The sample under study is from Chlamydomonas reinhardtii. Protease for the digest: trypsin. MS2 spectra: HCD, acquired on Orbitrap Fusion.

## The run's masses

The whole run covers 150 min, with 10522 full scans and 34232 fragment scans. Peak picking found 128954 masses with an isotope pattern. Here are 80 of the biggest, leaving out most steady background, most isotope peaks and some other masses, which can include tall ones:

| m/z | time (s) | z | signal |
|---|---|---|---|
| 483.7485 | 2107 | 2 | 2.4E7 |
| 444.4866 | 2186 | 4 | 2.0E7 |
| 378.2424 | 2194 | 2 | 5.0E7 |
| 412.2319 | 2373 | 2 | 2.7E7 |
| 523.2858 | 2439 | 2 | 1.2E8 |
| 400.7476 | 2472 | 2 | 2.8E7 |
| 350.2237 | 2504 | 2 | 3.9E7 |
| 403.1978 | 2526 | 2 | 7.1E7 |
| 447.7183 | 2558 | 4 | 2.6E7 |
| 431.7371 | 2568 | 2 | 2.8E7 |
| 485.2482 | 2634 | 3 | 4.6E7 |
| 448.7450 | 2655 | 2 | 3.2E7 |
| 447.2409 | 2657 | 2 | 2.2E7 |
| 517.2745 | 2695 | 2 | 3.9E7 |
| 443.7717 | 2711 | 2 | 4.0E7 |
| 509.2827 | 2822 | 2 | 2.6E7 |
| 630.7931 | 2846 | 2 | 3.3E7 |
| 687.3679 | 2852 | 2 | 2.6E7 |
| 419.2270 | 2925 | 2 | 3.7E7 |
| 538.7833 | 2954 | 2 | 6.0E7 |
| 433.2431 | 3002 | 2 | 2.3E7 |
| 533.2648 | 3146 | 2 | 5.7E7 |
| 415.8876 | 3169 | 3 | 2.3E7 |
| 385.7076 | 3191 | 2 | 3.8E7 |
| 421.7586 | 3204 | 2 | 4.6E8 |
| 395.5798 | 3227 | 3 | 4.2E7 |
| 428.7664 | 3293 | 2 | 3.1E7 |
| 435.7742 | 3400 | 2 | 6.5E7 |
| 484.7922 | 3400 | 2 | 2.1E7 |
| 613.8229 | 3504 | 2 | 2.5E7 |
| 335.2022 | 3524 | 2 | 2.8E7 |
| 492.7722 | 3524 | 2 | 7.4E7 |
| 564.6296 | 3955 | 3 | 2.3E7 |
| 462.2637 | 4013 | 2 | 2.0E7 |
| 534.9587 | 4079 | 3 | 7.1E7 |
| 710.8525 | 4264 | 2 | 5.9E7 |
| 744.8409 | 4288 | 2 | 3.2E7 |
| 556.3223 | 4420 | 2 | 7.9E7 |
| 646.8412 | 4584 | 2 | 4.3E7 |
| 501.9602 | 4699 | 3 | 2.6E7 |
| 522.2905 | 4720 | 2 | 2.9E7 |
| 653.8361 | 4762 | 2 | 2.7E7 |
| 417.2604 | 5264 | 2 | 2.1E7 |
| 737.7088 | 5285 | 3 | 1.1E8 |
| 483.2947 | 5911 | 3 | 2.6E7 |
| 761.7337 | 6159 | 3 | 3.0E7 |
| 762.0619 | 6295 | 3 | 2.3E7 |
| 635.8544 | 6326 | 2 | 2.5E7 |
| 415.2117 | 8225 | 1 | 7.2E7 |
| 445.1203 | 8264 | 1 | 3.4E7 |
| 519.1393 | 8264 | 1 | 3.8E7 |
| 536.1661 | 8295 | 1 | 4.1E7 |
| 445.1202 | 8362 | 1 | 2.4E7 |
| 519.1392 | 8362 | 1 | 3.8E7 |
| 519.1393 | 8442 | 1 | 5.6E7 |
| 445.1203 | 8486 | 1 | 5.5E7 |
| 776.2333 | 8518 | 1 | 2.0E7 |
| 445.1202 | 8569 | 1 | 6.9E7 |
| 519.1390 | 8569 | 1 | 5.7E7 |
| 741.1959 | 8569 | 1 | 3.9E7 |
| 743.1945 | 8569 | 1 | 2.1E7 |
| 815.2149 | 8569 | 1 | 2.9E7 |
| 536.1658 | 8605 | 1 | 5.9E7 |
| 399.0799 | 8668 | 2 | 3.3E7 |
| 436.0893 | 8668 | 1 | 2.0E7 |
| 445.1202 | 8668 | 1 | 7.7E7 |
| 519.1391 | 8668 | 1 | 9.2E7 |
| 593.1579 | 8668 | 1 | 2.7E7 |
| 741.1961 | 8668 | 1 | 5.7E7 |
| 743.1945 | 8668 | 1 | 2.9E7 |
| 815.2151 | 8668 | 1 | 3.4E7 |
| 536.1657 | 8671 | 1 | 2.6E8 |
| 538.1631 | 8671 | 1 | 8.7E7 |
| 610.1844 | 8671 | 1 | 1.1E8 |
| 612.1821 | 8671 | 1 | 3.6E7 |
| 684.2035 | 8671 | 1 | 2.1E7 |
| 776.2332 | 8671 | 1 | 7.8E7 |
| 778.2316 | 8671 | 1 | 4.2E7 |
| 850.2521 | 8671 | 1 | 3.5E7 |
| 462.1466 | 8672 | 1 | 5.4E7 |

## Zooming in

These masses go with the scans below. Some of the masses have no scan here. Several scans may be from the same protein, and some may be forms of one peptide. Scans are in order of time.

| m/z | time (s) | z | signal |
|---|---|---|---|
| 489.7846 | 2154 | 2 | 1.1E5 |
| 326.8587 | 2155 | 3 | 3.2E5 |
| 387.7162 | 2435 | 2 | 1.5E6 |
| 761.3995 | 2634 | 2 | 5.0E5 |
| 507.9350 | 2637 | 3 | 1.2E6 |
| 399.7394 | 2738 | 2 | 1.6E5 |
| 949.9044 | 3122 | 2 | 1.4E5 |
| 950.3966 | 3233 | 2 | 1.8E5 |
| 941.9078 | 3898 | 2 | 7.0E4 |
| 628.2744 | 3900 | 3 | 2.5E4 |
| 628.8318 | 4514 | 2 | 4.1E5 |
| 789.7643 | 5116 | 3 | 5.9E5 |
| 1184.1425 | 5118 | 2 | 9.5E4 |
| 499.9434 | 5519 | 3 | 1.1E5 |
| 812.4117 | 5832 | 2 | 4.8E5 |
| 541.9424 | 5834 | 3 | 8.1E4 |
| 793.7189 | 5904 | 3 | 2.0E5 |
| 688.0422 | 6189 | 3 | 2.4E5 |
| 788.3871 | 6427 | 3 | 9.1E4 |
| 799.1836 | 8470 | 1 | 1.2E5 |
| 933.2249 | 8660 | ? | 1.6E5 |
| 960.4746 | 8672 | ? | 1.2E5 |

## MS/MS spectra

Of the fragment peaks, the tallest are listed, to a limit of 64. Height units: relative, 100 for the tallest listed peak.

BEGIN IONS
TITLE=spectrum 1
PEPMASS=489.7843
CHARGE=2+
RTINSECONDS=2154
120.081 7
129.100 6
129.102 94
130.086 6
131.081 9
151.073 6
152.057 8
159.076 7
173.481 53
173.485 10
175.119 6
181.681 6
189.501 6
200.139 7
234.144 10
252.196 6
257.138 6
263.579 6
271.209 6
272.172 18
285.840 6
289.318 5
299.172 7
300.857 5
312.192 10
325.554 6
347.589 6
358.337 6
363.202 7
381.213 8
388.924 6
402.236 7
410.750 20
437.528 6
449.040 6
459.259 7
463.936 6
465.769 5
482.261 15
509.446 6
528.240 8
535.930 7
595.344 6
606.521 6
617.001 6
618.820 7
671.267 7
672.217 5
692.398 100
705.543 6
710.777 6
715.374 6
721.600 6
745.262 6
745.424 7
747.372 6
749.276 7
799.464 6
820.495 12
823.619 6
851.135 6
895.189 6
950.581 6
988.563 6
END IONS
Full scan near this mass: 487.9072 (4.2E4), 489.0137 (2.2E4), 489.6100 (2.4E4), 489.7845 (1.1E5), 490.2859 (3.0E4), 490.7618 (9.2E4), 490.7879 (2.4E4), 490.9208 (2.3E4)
Likeliest peptide: SAKPLTFSK
ID confidence: 99%
Close rivals: none found
From: diaminopimelate epimerase (CHLRE_05g237400v5, A0A2K3DT07)
Explained peaks:
m/z 692.40: y(6)
m/z 129.10: y(1)-H2O
m/z 410.75: y(7)++
m/z 482.26: y(4)
m/z 820.50: y(7)
m/z 234.14: y(2)
m/z 312.19: PLT internal
m/z 131.08: a(2)
m/z 381.21: y(3)
m/z 402.24: y(7)-NH3++
m/z 459.26: PLTF internal
m/z 120.08: immonium F
m/z 159.08: b(2)
m/z 363.20: y(3)-H2O
m/z 745.42: b(7)
m/z 595.34: y(5)
m/z 130.09: y(1)-NH3

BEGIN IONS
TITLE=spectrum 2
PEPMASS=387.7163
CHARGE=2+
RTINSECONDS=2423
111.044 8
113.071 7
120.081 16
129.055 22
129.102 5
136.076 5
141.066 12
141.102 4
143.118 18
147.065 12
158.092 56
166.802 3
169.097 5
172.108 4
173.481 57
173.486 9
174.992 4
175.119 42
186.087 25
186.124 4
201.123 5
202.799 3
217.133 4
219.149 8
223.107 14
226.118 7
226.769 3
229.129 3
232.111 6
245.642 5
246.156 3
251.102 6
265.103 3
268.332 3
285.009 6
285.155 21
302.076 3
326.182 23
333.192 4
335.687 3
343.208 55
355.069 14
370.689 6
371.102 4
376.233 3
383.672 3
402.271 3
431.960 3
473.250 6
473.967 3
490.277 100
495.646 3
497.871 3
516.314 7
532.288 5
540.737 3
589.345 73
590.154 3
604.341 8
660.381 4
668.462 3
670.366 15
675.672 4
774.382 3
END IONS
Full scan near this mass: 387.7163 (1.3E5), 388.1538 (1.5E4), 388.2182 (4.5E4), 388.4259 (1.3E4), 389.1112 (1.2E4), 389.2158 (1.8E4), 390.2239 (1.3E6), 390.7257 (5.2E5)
Likeliest peptide: NAVFPAR
ID confidence: 99%
Close rivals: none found
From: diaminopimelate epimerase (CHLRE_05g237400v5, A0A2K3DT07)
Explained peaks:
m/z 490.28: y(4)
m/z 589.35: y(5)
m/z 158.09: a(2)
m/z 343.21: y(3)
m/z 175.12: y(1)
m/z 186.09: b(2)
m/z 326.18: y(3)-NH3
m/z 285.16: b(3)
m/z 120.08: immonium F
m/z 473.25: y(4)-NH3
m/z 169.10: PA internal
m/z 245.64: y(4)++
m/z 660.38: y(6)
m/z 141.10: PA-CO internal
m/z 229.13: y(2)-NH3
m/z 246.16: y(2)

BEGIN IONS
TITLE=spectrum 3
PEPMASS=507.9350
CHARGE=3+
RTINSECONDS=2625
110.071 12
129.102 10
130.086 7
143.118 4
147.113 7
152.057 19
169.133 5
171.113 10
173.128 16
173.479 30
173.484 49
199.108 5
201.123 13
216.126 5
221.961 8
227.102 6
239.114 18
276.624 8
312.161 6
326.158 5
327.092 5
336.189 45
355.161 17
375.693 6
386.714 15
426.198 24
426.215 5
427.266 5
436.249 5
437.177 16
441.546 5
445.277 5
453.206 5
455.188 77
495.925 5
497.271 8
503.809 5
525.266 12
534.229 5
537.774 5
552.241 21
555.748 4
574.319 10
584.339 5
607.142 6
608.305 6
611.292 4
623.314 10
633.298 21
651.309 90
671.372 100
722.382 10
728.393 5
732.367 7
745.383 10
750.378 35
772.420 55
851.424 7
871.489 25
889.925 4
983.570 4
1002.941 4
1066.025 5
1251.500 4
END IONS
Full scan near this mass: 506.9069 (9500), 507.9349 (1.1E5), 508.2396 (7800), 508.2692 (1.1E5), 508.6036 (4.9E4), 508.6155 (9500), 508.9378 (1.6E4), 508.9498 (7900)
Likeliest peptide: HTSEPVVTPEQAVK
ID confidence: 99%
Close rivals: none found
From: diaminopimelate epimerase (CHLRE_05g237400v5, A0A2K3DT07)
Explained peaks:
m/z 671.37: y(6)
m/z 651.31: b(6)
m/z 455.19: b(4)
m/z 772.42: y(7)
m/z 336.19: y(6)++
m/z 750.38: b(7)
m/z 871.49: y(8)
m/z 426.20: PEQA internal
m/z 633.30: b(6)-H2O
m/z 552.24: b(5)
m/z 239.11: b(2)
m/z 355.16: PEQ internal
m/z 437.18: b(4)-H2O
m/z 173.13: VT-CO internal
m/z 386.71: y(7)++
m/z 201.12: VT internal
m/z 110.07: immonium H
m/z 525.27: PEQAV internal
m/z 129.10: y(1)-H2O
m/z 574.32: y(5)
m/z 171.11: AV internal
m/z 722.38: a(7)
m/z 623.31: a(6)
m/z 276.62: b(5)++
m/z 147.11: y(1)
m/z 130.09: y(1)-NH3
m/z 732.37: b(7)-H2O
m/z 851.42: b(8)
m/z 375.69: b(7)++
m/z 227.10: EP internal
m/z 534.23: b(5)-H2O
m/z 445.28: y(4)
m/z 436.25: y(8)++
m/z 426.22: b(8)++
m/z 199.11: TP internal
m/z 326.16: b(6)++
m/z 427.27: y(4)-H2O
m/z 143.12: AV-CO internal

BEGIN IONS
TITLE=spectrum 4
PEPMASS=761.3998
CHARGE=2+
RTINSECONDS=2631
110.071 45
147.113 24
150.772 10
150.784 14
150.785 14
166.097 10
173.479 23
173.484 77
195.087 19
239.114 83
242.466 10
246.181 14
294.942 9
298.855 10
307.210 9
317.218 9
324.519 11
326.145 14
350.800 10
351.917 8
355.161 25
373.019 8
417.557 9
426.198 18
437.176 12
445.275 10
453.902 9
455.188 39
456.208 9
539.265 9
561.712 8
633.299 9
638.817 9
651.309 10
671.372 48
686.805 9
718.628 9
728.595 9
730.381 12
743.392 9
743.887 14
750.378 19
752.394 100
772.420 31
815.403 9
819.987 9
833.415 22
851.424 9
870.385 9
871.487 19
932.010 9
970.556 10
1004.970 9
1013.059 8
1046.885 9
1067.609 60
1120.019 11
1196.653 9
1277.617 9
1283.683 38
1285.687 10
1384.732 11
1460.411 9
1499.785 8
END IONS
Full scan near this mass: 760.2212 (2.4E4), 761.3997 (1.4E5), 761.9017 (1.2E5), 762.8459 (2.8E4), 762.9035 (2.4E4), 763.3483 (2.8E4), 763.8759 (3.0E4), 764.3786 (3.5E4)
The same neutral mass as scan 3, in a different charge state and at about the same time. Shared peaks include that scan's b(6), b(7), b(8), y(1), y(4), y(6), y(7) and y(8).
Likeliest peptide: HTSEPVVTPEQAVK
ID confidence: 99%
Close rivals: none found
From: diaminopimelate epimerase (CHLRE_05g237400v5, A0A2K3DT07)
Explained peaks:
m/z 752.39: parent-H2O++
m/z 239.11: b(2)
m/z 1067.61: y(10)
m/z 671.37: y(6)
m/z 110.07: immonium H
m/z 455.19: b(4)
m/z 1283.68: y(12)
m/z 772.42: y(7)
m/z 355.16: PEQ internal
m/z 147.11: y(1)
m/z 833.42: b(8)-H2O
m/z 750.38: b(7)
m/z 871.49: y(8)
m/z 426.20: PEQA internal
m/z 246.18: y(2)
m/z 326.15: b(3)
m/z 437.18: b(4)-H2O
m/z 1384.73: y(13)
m/z 970.56: y(9)
m/z 651.31: b(6)
m/z 445.28: y(4)
m/z 456.21: TPEQ internal
m/z 851.42: b(8)
m/z 633.30: b(6)-H2O
m/z 317.22: y(3)
m/z 539.27: b(10)++
m/z 1196.65: y(11)
m/z 638.82: b(12)++

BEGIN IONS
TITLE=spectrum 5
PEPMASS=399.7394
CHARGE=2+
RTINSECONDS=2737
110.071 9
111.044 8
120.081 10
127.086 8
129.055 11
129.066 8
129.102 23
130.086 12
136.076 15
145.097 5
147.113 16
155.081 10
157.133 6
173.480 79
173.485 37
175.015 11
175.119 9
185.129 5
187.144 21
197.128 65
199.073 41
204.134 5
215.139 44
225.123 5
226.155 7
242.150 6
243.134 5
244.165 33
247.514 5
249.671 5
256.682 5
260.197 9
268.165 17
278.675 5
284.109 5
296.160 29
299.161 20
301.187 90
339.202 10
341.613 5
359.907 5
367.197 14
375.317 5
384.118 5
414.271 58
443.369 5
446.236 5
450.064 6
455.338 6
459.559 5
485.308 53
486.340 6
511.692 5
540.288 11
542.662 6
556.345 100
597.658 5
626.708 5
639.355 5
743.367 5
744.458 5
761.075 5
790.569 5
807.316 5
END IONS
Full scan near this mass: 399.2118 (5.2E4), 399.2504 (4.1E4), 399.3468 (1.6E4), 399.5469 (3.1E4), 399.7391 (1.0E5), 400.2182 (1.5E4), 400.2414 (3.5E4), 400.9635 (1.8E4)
Likeliest peptide: ELAALGPK
ID confidence: 99%
Close rivals: none found
From: diaminopimelate epimerase (CHLRE_05g237400v5, A0A2K3DT07)
Explained peaks:
m/z 556.35: y(6)
m/z 301.19: y(3)
m/z 414.27: y(4)
m/z 485.31: y(5)
m/z 215.14: a(2)
m/z 244.17: y(2)
m/z 296.16: b(3)-H2O
m/z 129.10: y(1)-H2O
m/z 268.17: LGP internal
m/z 147.11: y(1)
m/z 367.20: b(4)-H2O
m/z 130.09: y(1)-NH3
m/z 155.08: GP internal
m/z 339.20: ALGP internal
m/z 127.09: GP-CO internal
m/z 226.16: y(2)-H2O
m/z 242.15: ALG internal
m/z 157.13: LA-CO internal
m/z 225.12: b(2)-H2O
m/z 278.68: y(6)++
m/z 185.13: LA internal
m/z 243.13: b(2)

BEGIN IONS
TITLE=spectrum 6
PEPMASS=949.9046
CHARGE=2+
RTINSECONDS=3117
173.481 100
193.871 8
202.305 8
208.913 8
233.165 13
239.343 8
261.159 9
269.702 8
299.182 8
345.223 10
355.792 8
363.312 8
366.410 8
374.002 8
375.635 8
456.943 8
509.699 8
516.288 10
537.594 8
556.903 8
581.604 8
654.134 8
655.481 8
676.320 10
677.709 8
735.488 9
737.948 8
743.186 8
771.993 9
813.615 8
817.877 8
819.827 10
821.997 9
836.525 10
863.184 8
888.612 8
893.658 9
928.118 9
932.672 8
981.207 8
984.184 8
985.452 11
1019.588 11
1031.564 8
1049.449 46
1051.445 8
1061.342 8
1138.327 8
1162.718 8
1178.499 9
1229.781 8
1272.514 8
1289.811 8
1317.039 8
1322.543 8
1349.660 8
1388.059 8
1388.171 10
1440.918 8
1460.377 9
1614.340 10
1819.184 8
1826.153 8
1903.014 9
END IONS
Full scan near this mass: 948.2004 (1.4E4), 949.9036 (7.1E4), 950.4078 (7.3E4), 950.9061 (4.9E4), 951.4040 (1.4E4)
Likeliest peptide: IFNSDGSEPEM[+15.9949]C[+57.0215]GNGIR
ID confidence: 90%
Close rivals: none found
From: diaminopimelate epimerase (CHLRE_05g237400v5, A0A2K3DT07)
Explained peaks:
m/z 1049.45: y(9)
m/z 233.17: a(2)
m/z 985.45: y(9)-CH4SO
m/z 819.83: y(15)++
m/z 345.22: y(3)
m/z 516.29: y(5)
m/z 676.32: y(6)
m/z 261.16: b(2)
m/z 1178.50: y(10)
m/z 1322.54: y(12)

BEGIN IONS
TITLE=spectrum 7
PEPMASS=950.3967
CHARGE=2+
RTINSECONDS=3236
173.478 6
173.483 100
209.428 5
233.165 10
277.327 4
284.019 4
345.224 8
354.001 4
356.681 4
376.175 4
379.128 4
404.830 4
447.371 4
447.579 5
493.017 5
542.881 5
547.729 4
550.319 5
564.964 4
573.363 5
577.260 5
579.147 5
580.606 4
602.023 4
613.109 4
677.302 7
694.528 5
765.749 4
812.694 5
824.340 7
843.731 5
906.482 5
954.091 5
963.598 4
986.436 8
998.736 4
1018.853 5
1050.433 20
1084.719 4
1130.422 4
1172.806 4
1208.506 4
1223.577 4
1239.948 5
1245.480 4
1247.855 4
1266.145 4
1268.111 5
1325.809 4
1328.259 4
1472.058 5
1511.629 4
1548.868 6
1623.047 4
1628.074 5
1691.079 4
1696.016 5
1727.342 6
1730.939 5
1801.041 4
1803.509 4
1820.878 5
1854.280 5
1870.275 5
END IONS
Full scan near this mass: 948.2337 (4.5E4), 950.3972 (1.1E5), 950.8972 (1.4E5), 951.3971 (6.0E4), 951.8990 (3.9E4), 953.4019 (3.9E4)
Compared with scan 6, this peptide measures about 0.98 Da heavier. The peaks in common include that scan's y(3). Moved by the same mass: that scan's y(6) to 677.30, y(9) to 1050.43.
Likeliest peptide: IFNSDGSEPEM[+15.9949]C[+57.0215]GN[+0.9840]GIR
ID confidence: 80%
Close rivals: none found
From: diaminopimelate epimerase (CHLRE_05g237400v5, A0A2K3DT07), if the peptide is right
Explained peaks:
m/z 1050.43: y(9)
m/z 233.17: a(2)
m/z 345.22: y(3)
m/z 986.44: y(9)-CH4SO
m/z 677.30: y(6)
m/z 824.34: y(7)
m/z 577.26: b(5)

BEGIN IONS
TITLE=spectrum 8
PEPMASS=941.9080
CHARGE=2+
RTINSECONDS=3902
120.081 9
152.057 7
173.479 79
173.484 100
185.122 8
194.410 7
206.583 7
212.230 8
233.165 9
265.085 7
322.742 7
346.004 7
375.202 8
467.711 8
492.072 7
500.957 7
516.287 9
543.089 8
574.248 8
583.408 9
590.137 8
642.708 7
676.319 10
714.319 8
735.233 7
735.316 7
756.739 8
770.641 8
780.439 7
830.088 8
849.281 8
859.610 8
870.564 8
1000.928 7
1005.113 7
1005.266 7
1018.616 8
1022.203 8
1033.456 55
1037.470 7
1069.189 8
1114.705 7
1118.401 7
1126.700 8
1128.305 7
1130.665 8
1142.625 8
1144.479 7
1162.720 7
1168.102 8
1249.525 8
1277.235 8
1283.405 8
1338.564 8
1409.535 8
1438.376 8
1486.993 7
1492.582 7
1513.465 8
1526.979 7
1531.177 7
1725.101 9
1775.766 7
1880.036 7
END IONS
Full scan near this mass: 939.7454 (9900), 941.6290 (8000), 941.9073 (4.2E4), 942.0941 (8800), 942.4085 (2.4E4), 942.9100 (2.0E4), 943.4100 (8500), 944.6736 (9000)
Compared with scan 6, this peptide measures about 15.99 Da lighter. Recurring here: scan 6's y(5) and y(6). Shifted by that mass: that scan's y(9) to 1033.46.
Likeliest peptide: IFNSDGSEPEMC[+57.0215]GNGIR
ID confidence: 90%
Close rivals: none found
From: diaminopimelate epimerase (CHLRE_05g237400v5, A0A2K3DT07)
Explained peaks:
m/z 1033.46: y(9)
m/z 676.32: y(6)
m/z 233.17: a(2)
m/z 516.29: y(5)
m/z 120.08: immonium F
m/z 1249.53: y(11)
m/z 375.20: b(3)
m/z 1144.48: y(10)-H2O

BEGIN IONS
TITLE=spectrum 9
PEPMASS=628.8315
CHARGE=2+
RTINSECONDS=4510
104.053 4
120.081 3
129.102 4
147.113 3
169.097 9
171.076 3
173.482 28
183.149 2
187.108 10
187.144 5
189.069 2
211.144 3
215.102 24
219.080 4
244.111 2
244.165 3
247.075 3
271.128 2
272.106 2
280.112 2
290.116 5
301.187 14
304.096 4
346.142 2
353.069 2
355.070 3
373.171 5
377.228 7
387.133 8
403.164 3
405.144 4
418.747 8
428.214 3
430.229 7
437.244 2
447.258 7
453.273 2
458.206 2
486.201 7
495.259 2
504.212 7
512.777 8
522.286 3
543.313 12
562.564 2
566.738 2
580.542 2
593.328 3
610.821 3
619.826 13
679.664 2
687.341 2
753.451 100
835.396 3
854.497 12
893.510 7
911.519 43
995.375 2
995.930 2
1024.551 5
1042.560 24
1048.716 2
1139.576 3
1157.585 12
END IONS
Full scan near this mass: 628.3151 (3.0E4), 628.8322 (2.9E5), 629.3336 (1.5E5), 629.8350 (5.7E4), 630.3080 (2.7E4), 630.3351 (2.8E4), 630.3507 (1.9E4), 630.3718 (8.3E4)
Likeliest peptide: VDMGTPILEGPK
ID confidence: 99%
Close rivals: none found
From: diaminopimelate epimerase (CHLRE_05g237400v5, A0A2K3DT07)
Explained peaks:
m/z 753.45: y(7)
m/z 911.52: y(9)
m/z 215.10: b(2)
m/z 1042.56: y(10)
m/z 301.19: y(3)
m/z 619.83: parent-H2O++
m/z 854.50: y(8)
m/z 1157.59: y(11)
m/z 543.31: y(5)
m/z 187.11: a(2)
m/z 512.78: y(10)-H2O++
m/z 418.75: y(8)-H2O++
m/z 430.23: y(4)
m/z 377.23: y(7)++
m/z 486.20: b(5)-H2O
m/z 504.21: b(5)
m/z 893.51: y(9)-H2O
m/z 447.26: y(9)-H2O++
m/z 290.12: MGT internal
m/z 1024.55: y(10)-H2O
m/z 219.08: DM-CO internal
m/z 304.10: DMG internal
m/z 129.10: y(1)-H2O
m/z 104.05: immonium M
m/z 405.14: DMGT internal
m/z 244.17: y(2)
m/z 147.11: y(1)
m/z 1139.58: y(11)-H2O
m/z 247.08: DM internal
m/z 403.16: b(4)
m/z 211.14: PI internal
m/z 183.15: PI-CO internal
m/z 453.27: PILE internal
m/z 189.07: MG internal
m/z 272.11: MGT-H2O internal
m/z 346.14: b(3)

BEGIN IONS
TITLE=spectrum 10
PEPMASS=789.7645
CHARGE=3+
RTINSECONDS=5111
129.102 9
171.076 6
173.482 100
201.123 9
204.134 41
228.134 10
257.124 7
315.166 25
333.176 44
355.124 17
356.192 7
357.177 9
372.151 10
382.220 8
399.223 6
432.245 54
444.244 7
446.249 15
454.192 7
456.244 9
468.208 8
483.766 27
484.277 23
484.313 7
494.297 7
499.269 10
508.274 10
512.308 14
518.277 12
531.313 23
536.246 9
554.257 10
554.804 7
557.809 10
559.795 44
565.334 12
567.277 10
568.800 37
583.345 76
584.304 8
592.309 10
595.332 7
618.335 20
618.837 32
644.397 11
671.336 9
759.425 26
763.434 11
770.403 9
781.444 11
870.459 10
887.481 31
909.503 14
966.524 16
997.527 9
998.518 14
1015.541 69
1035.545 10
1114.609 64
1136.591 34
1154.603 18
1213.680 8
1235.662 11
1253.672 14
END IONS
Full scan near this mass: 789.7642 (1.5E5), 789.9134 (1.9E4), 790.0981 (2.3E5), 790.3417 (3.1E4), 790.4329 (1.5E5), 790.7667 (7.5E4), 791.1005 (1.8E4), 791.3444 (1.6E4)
Likeliest peptide: VPTTLAPTQGSTVVQQDLVVEGK
ID confidence: 98%
Close rivals: none found
From: diaminopimelate epimerase (CHLRE_05g237400v5, A0A2K3DT07)
Explained peaks:
m/z 583.35: b(6)
m/z 1015.54: y(9)
m/z 1114.61: y(10)
m/z 432.25: y(4)
m/z 333.18: y(3)
m/z 204.13: y(2)
m/z 1136.59: b(12)-H2O
m/z 887.48: y(8)
m/z 759.43: y(7)
m/z 315.17: y(3)-H2O
m/z 531.31: y(5)
m/z 484.28: PTTLA internal
m/z 1154.60: b(12)
m/z 966.52: b(10)
m/z 1253.67: b(13)
m/z 512.31: b(5)
m/z 998.52: y(9)-NH3
m/z 909.50: b(9)
m/z 565.33: b(6)-H2O
m/z 781.44: b(8)
m/z 763.43: b(8)-H2O
m/z 644.40: y(6)
m/z 1235.66: b(13)-H2O
m/z 228.13: VQ internal
m/z 372.15: QQD internal
m/z 499.27: y(9)-H2O++
m/z 557.81: y(10)++
m/z 508.27: y(9)++
m/z 870.46: y(8)-NH3
m/z 357.18: QDL internal
m/z 129.10: y(1)-H2O
m/z 997.53: y(9)-H2O
m/z 201.12: TV internal
m/z 456.24: QDLV internal
m/z 1213.68: y(11)
m/z 444.24: y(8)++
m/z 257.12: QQ internal
m/z 484.31: a(5)
m/z 494.30: b(5)-H2O
m/z 356.19: VQQ internal
m/z 399.22: b(4)

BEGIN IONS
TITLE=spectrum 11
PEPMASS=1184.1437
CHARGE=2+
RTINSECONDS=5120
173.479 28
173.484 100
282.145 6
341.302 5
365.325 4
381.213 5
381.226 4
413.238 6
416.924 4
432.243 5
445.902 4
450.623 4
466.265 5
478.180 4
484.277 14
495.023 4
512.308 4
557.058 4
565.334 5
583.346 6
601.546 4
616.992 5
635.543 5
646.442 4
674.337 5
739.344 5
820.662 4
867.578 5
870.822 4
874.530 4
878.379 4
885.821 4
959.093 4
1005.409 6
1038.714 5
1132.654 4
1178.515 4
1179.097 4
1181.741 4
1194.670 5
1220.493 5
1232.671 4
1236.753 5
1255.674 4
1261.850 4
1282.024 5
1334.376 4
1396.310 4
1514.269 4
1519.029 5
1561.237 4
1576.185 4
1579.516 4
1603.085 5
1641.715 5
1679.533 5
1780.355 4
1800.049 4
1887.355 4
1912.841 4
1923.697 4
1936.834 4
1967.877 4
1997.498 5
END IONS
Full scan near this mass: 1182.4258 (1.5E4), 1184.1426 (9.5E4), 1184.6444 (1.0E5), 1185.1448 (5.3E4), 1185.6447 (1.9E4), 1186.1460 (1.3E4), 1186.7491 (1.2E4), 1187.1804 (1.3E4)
The same neutral mass as scan 10, at another charge and at about the same time. Shared peaks include that scan's b(5), b(6) and y(4).
Likeliest peptide: VPTTLAPTQGSTVVQQDLVVEGK
ID confidence: 60%
Close rivals: none found
From: diaminopimelate epimerase (CHLRE_05g237400v5, A0A2K3DT07), if the peptide is right
Explained peaks:
m/z 583.35: b(6)
m/z 432.24: y(4)
m/z 565.33: b(6)-H2O
m/z 381.21: b(4)-H2O
m/z 512.31: b(5)

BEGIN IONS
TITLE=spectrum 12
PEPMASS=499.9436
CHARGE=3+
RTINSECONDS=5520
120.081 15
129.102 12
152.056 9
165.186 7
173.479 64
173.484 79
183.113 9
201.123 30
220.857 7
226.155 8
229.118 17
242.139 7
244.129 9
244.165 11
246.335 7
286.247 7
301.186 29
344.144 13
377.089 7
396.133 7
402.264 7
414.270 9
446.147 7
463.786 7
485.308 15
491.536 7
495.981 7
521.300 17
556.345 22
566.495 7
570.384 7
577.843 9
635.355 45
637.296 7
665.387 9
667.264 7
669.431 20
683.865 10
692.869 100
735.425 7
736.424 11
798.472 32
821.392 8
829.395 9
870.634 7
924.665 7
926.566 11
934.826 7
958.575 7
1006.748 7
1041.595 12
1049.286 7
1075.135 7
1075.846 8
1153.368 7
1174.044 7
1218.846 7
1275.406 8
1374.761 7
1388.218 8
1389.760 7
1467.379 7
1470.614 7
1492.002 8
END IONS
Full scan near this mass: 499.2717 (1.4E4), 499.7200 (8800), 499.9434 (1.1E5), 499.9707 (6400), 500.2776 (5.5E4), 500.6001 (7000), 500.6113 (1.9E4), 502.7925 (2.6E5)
Compared with scan 5, the neutral mass is about 699.34 Da heavier. Shared peaks include scan 5's y(2), y(3), y(4), y(5) and y(6).
Likeliest peptide: IDDLDKELAALGPK
ID confidence: 99%
Close rivals: none found
From: diaminopimelate epimerase (CHLRE_05g237400v5, A0A2K3DT07)
Explained peaks:
m/z 692.87: y(13)++
m/z 635.36: y(12)++
m/z 798.47: y(8)
m/z 201.12: a(2)
m/z 301.19: y(3)
m/z 556.35: y(6)
m/z 669.43: y(7)
m/z 229.12: b(2)
m/z 521.30: y(10)++
m/z 485.31: y(5)
m/z 344.14: b(3)
m/z 129.10: y(1)-H2O
m/z 1041.60: y(10)
m/z 926.57: y(9)
m/z 244.17: y(2)
m/z 683.87: y(13)-H2O++
m/z 577.84: y(11)++
m/z 244.13: DK internal
m/z 414.27: y(4)
m/z 829.40: b(7)
m/z 226.16: y(2)-H2O
m/z 463.79: y(9)++

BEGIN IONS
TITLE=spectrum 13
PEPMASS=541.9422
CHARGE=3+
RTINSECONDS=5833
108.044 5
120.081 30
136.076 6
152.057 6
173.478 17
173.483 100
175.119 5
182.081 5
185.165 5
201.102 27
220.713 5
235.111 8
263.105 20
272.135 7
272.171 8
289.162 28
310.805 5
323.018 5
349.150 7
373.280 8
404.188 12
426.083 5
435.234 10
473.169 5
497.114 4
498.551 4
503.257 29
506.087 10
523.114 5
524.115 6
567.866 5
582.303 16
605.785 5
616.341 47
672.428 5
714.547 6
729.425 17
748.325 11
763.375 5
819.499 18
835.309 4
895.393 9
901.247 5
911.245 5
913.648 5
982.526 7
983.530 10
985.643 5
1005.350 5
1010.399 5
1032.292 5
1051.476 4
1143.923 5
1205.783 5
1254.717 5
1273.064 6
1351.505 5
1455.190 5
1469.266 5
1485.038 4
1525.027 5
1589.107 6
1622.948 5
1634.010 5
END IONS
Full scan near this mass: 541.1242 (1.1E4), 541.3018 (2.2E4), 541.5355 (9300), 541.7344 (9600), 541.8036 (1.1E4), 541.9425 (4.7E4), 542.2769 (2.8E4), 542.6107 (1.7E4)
Likeliest peptide: YQGLGNDFILVDNR
ID confidence: 99%
Close rivals: none found
From: diaminopimelate epimerase (CHLRE_05g237400v5, A0A2K3DT07)
Explained peaks:
m/z 616.34: y(5)
m/z 120.08: immonium F
m/z 503.26: y(4)
m/z 289.16: y(2)
m/z 729.43: y(6)
m/z 404.19: y(3)
m/z 748.33: b(7)
m/z 895.39: b(8)
m/z 349.15: b(3)
m/z 272.14: y(2)-NH3
m/z 136.08: immonium Y
m/z 175.12: y(1)

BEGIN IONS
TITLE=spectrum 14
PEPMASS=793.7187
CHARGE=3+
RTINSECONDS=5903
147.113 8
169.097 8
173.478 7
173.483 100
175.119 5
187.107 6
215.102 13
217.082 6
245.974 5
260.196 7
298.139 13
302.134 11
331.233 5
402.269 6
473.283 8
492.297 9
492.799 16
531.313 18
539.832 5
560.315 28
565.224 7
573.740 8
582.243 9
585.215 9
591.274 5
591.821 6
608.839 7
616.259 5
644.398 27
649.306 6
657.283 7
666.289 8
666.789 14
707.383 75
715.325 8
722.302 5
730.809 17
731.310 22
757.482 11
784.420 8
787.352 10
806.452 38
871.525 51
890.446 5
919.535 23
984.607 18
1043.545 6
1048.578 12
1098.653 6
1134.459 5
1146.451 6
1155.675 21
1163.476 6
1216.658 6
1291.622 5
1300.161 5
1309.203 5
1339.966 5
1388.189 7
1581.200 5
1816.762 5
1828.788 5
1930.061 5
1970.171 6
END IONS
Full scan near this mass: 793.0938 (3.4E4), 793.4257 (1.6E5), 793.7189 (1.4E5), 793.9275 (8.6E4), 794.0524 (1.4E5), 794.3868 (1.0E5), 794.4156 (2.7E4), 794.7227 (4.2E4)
Likeliest peptide: QSDNHIYM[+15.9949]TGPAELVFSGQLR
ID confidence: 90%
Close rivals: none found
From: diaminopimelate epimerase (CHLRE_05g237400v5, A0A2K3DT07)
Explained peaks:
m/z 707.38: y(6)
m/z 806.45: y(7)
m/z 560.32: y(5)
m/z 919.54: y(8)
m/z 731.31: b(13)++ iso1
m/z 730.81: b(13)++
m/z 298.14: PAE internal
m/z 1048.58: y(9)
m/z 787.35: b(14)++
m/z 582.24: b(10)++
m/z 666.29: b(12)++
m/z 473.28: y(4)
m/z 657.28: b(12)-H2O++
m/z 608.84: y(11)++
m/z 1216.66: y(11)
m/z 1146.45: b(10)-NH3
m/z 1163.48: b(10)
m/z 175.12: y(1)
m/z 722.30: b(13)-NH3++

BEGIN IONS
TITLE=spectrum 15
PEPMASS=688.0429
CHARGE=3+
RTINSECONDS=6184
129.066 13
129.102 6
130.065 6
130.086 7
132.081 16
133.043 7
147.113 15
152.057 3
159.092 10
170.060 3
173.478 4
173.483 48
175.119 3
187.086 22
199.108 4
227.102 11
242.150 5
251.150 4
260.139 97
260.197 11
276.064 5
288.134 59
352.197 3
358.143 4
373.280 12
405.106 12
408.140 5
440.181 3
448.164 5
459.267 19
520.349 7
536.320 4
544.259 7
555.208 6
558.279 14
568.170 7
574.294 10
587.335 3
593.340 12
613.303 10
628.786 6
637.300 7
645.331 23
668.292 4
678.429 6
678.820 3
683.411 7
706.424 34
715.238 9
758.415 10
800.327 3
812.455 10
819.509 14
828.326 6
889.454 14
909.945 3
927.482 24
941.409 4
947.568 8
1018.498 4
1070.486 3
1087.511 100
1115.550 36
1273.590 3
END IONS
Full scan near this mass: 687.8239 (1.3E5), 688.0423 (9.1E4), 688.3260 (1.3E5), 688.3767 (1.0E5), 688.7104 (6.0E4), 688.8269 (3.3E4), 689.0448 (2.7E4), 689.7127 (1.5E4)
Likeliest peptide: IHTLAGLIQPEMLADGQVR
ID confidence: 99%
Close rivals: none found
From: diaminopimelate epimerase (CHLRE_05g237400v5, A0A2K3DT07)
Explained peaks:
m/z 1115.55: y(10)
m/z 706.42: b(7)
m/z 645.33: y(6)
m/z 459.27: y(4)
m/z 819.51: b(8)
m/z 558.28: y(10)++
m/z 889.45: y(8)
m/z 593.34: b(6)
m/z 613.30: y(11)-H2O++
m/z 574.29: y(5)
m/z 758.42: y(7)
m/z 947.57: b(9)
m/z 678.43: a(7)
m/z 242.15: LAG internal
m/z 1018.50: y(9)
m/z 358.14: PEM internal
m/z 251.15: b(2)
m/z 536.32: b(5)
m/z 587.34: b(11)++
m/z 175.12: y(1)
m/z 352.20: b(3)
Probable second peptide in the scan: TWC[+57.0215]DEYFLIK/2 at m/z 687.82, with y(1) 147.11, y(2) 260.20, b(2) 288.13, y(3) 373.28, b(3) 448.16, y(4) 520.35, y(5) 683.41, y(6) 812.46, y(7) 927.48, y(8) 1087.51, y(9) 1273.59

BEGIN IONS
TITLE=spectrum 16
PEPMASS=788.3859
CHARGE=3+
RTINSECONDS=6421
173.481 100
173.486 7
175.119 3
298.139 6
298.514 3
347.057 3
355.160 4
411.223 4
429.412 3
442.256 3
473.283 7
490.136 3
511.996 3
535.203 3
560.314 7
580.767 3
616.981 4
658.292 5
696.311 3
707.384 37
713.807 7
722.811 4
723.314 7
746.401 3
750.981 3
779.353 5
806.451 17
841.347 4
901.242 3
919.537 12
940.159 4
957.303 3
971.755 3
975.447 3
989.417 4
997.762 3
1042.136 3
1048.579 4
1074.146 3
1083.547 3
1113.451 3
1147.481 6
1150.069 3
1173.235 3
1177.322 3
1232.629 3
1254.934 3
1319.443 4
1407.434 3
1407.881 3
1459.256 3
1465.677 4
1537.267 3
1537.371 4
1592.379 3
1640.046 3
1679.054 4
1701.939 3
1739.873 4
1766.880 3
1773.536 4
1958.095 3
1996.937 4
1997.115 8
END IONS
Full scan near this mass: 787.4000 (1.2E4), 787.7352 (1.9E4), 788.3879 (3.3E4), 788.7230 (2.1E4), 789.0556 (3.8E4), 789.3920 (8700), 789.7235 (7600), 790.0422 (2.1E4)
Relative to scan 14, this peptide measures about 16.00 Da lighter. The peaks in common include scan 14's y(1), y(4), y(5), y(6), y(7), y(8) and y(9). Moved by the same mass, divided by the ion's charge: that scan's b(10) to 1147.48, b(12)++ to 658.29, b(13)++ to 722.81, b(14)++ to 779.35.
Likeliest peptide: QSDNHIYMTGPAELVFSGQLR
ID confidence: 90%
Close rivals: none found
From: diaminopimelate epimerase (CHLRE_05g237400v5, A0A2K3DT07)
Explained peaks:
m/z 707.38: y(6)
m/z 806.45: y(7)
m/z 919.54: y(8)
m/z 713.81: b(13)-H2O++
m/z 560.31: y(5)
m/z 473.28: y(4)
m/z 298.14: PAE internal
m/z 1147.48: b(10)
m/z 658.29: b(12)++
m/z 779.35: b(14)++
m/z 989.42: b(8)
m/z 1048.58: y(9)
m/z 355.16: GPAE internal
m/z 411.22: PAEL internal
m/z 722.81: b(13)++
m/z 841.35: b(7)-NH3
m/z 175.12: y(1)

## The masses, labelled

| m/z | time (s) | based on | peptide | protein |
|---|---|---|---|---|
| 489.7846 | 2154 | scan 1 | SAKPLTFSK | diaminopimelate epimerase (A0A2K3DT07) |
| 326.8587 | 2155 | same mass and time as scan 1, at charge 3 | SAKPLTFSK | diaminopimelate epimerase (A0A2K3DT07) |
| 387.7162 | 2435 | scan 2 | NAVFPAR | diaminopimelate epimerase (A0A2K3DT07) |
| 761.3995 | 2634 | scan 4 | HTSEPVVTPEQAVK | diaminopimelate epimerase (A0A2K3DT07) |
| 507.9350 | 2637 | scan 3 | HTSEPVVTPEQAVK | diaminopimelate epimerase (A0A2K3DT07) |
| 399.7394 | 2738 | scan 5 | ELAALGPK | diaminopimelate epimerase (A0A2K3DT07) |
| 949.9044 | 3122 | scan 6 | IFNSDGSEPEM[+15.9949]C[+57.0215]GNGIR | diaminopimelate epimerase (A0A2K3DT07) |
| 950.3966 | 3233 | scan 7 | IFNSDGSEPEM[+15.9949]C[+57.0215]GN[+0.9840]GIR (uncertain) | diaminopimelate epimerase (A0A2K3DT07), if the peptide is right |
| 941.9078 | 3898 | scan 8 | IFNSDGSEPEMC[+57.0215]GNGIR | diaminopimelate epimerase (A0A2K3DT07) |
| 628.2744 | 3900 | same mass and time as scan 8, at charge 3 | IFNSDGSEPEMC[+57.0215]GNGIR | diaminopimelate epimerase (A0A2K3DT07) |
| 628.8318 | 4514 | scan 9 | VDMGTPILEGPK | diaminopimelate epimerase (A0A2K3DT07) |
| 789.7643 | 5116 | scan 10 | VPTTLAPTQGSTVVQQDLVVEGK | diaminopimelate epimerase (A0A2K3DT07) |
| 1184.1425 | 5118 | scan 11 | VPTTLAPTQGSTVVQQDLVVEGK (uncertain) | diaminopimelate epimerase (A0A2K3DT07), if the peptide is right |
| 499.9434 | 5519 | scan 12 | IDDLDKELAALGPK | diaminopimelate epimerase (A0A2K3DT07) |
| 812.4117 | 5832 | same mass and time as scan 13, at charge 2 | YQGLGNDFILVDNR | diaminopimelate epimerase (A0A2K3DT07) |
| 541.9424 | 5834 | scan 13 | YQGLGNDFILVDNR | diaminopimelate epimerase (A0A2K3DT07) |
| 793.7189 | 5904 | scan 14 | QSDNHIYM[+15.9949]TGPAELVFSGQLR | diaminopimelate epimerase (A0A2K3DT07) |
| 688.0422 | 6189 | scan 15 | IHTLAGLIQPEMLADGQVR | diaminopimelate epimerase (A0A2K3DT07) |
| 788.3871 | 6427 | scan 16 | QSDNHIYMTGPAELVFSGQLR | diaminopimelate epimerase (A0A2K3DT07) |
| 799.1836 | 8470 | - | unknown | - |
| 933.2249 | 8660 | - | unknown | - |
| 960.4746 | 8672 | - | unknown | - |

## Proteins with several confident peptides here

- Scans 1, 2, 3, 4, 5, 6, 8, 9, 10, 12, 13, 14, 15 and 16: 11 peptides of diaminopimelate epimerase (CHLRE_05g237400v5, A0A2K3DT07). These scans cover residues 32-68, 97-113, 132-185, 211-224, 228-234 and 301-321 of its 322 residues. Scans 7 and 11 may belong here too.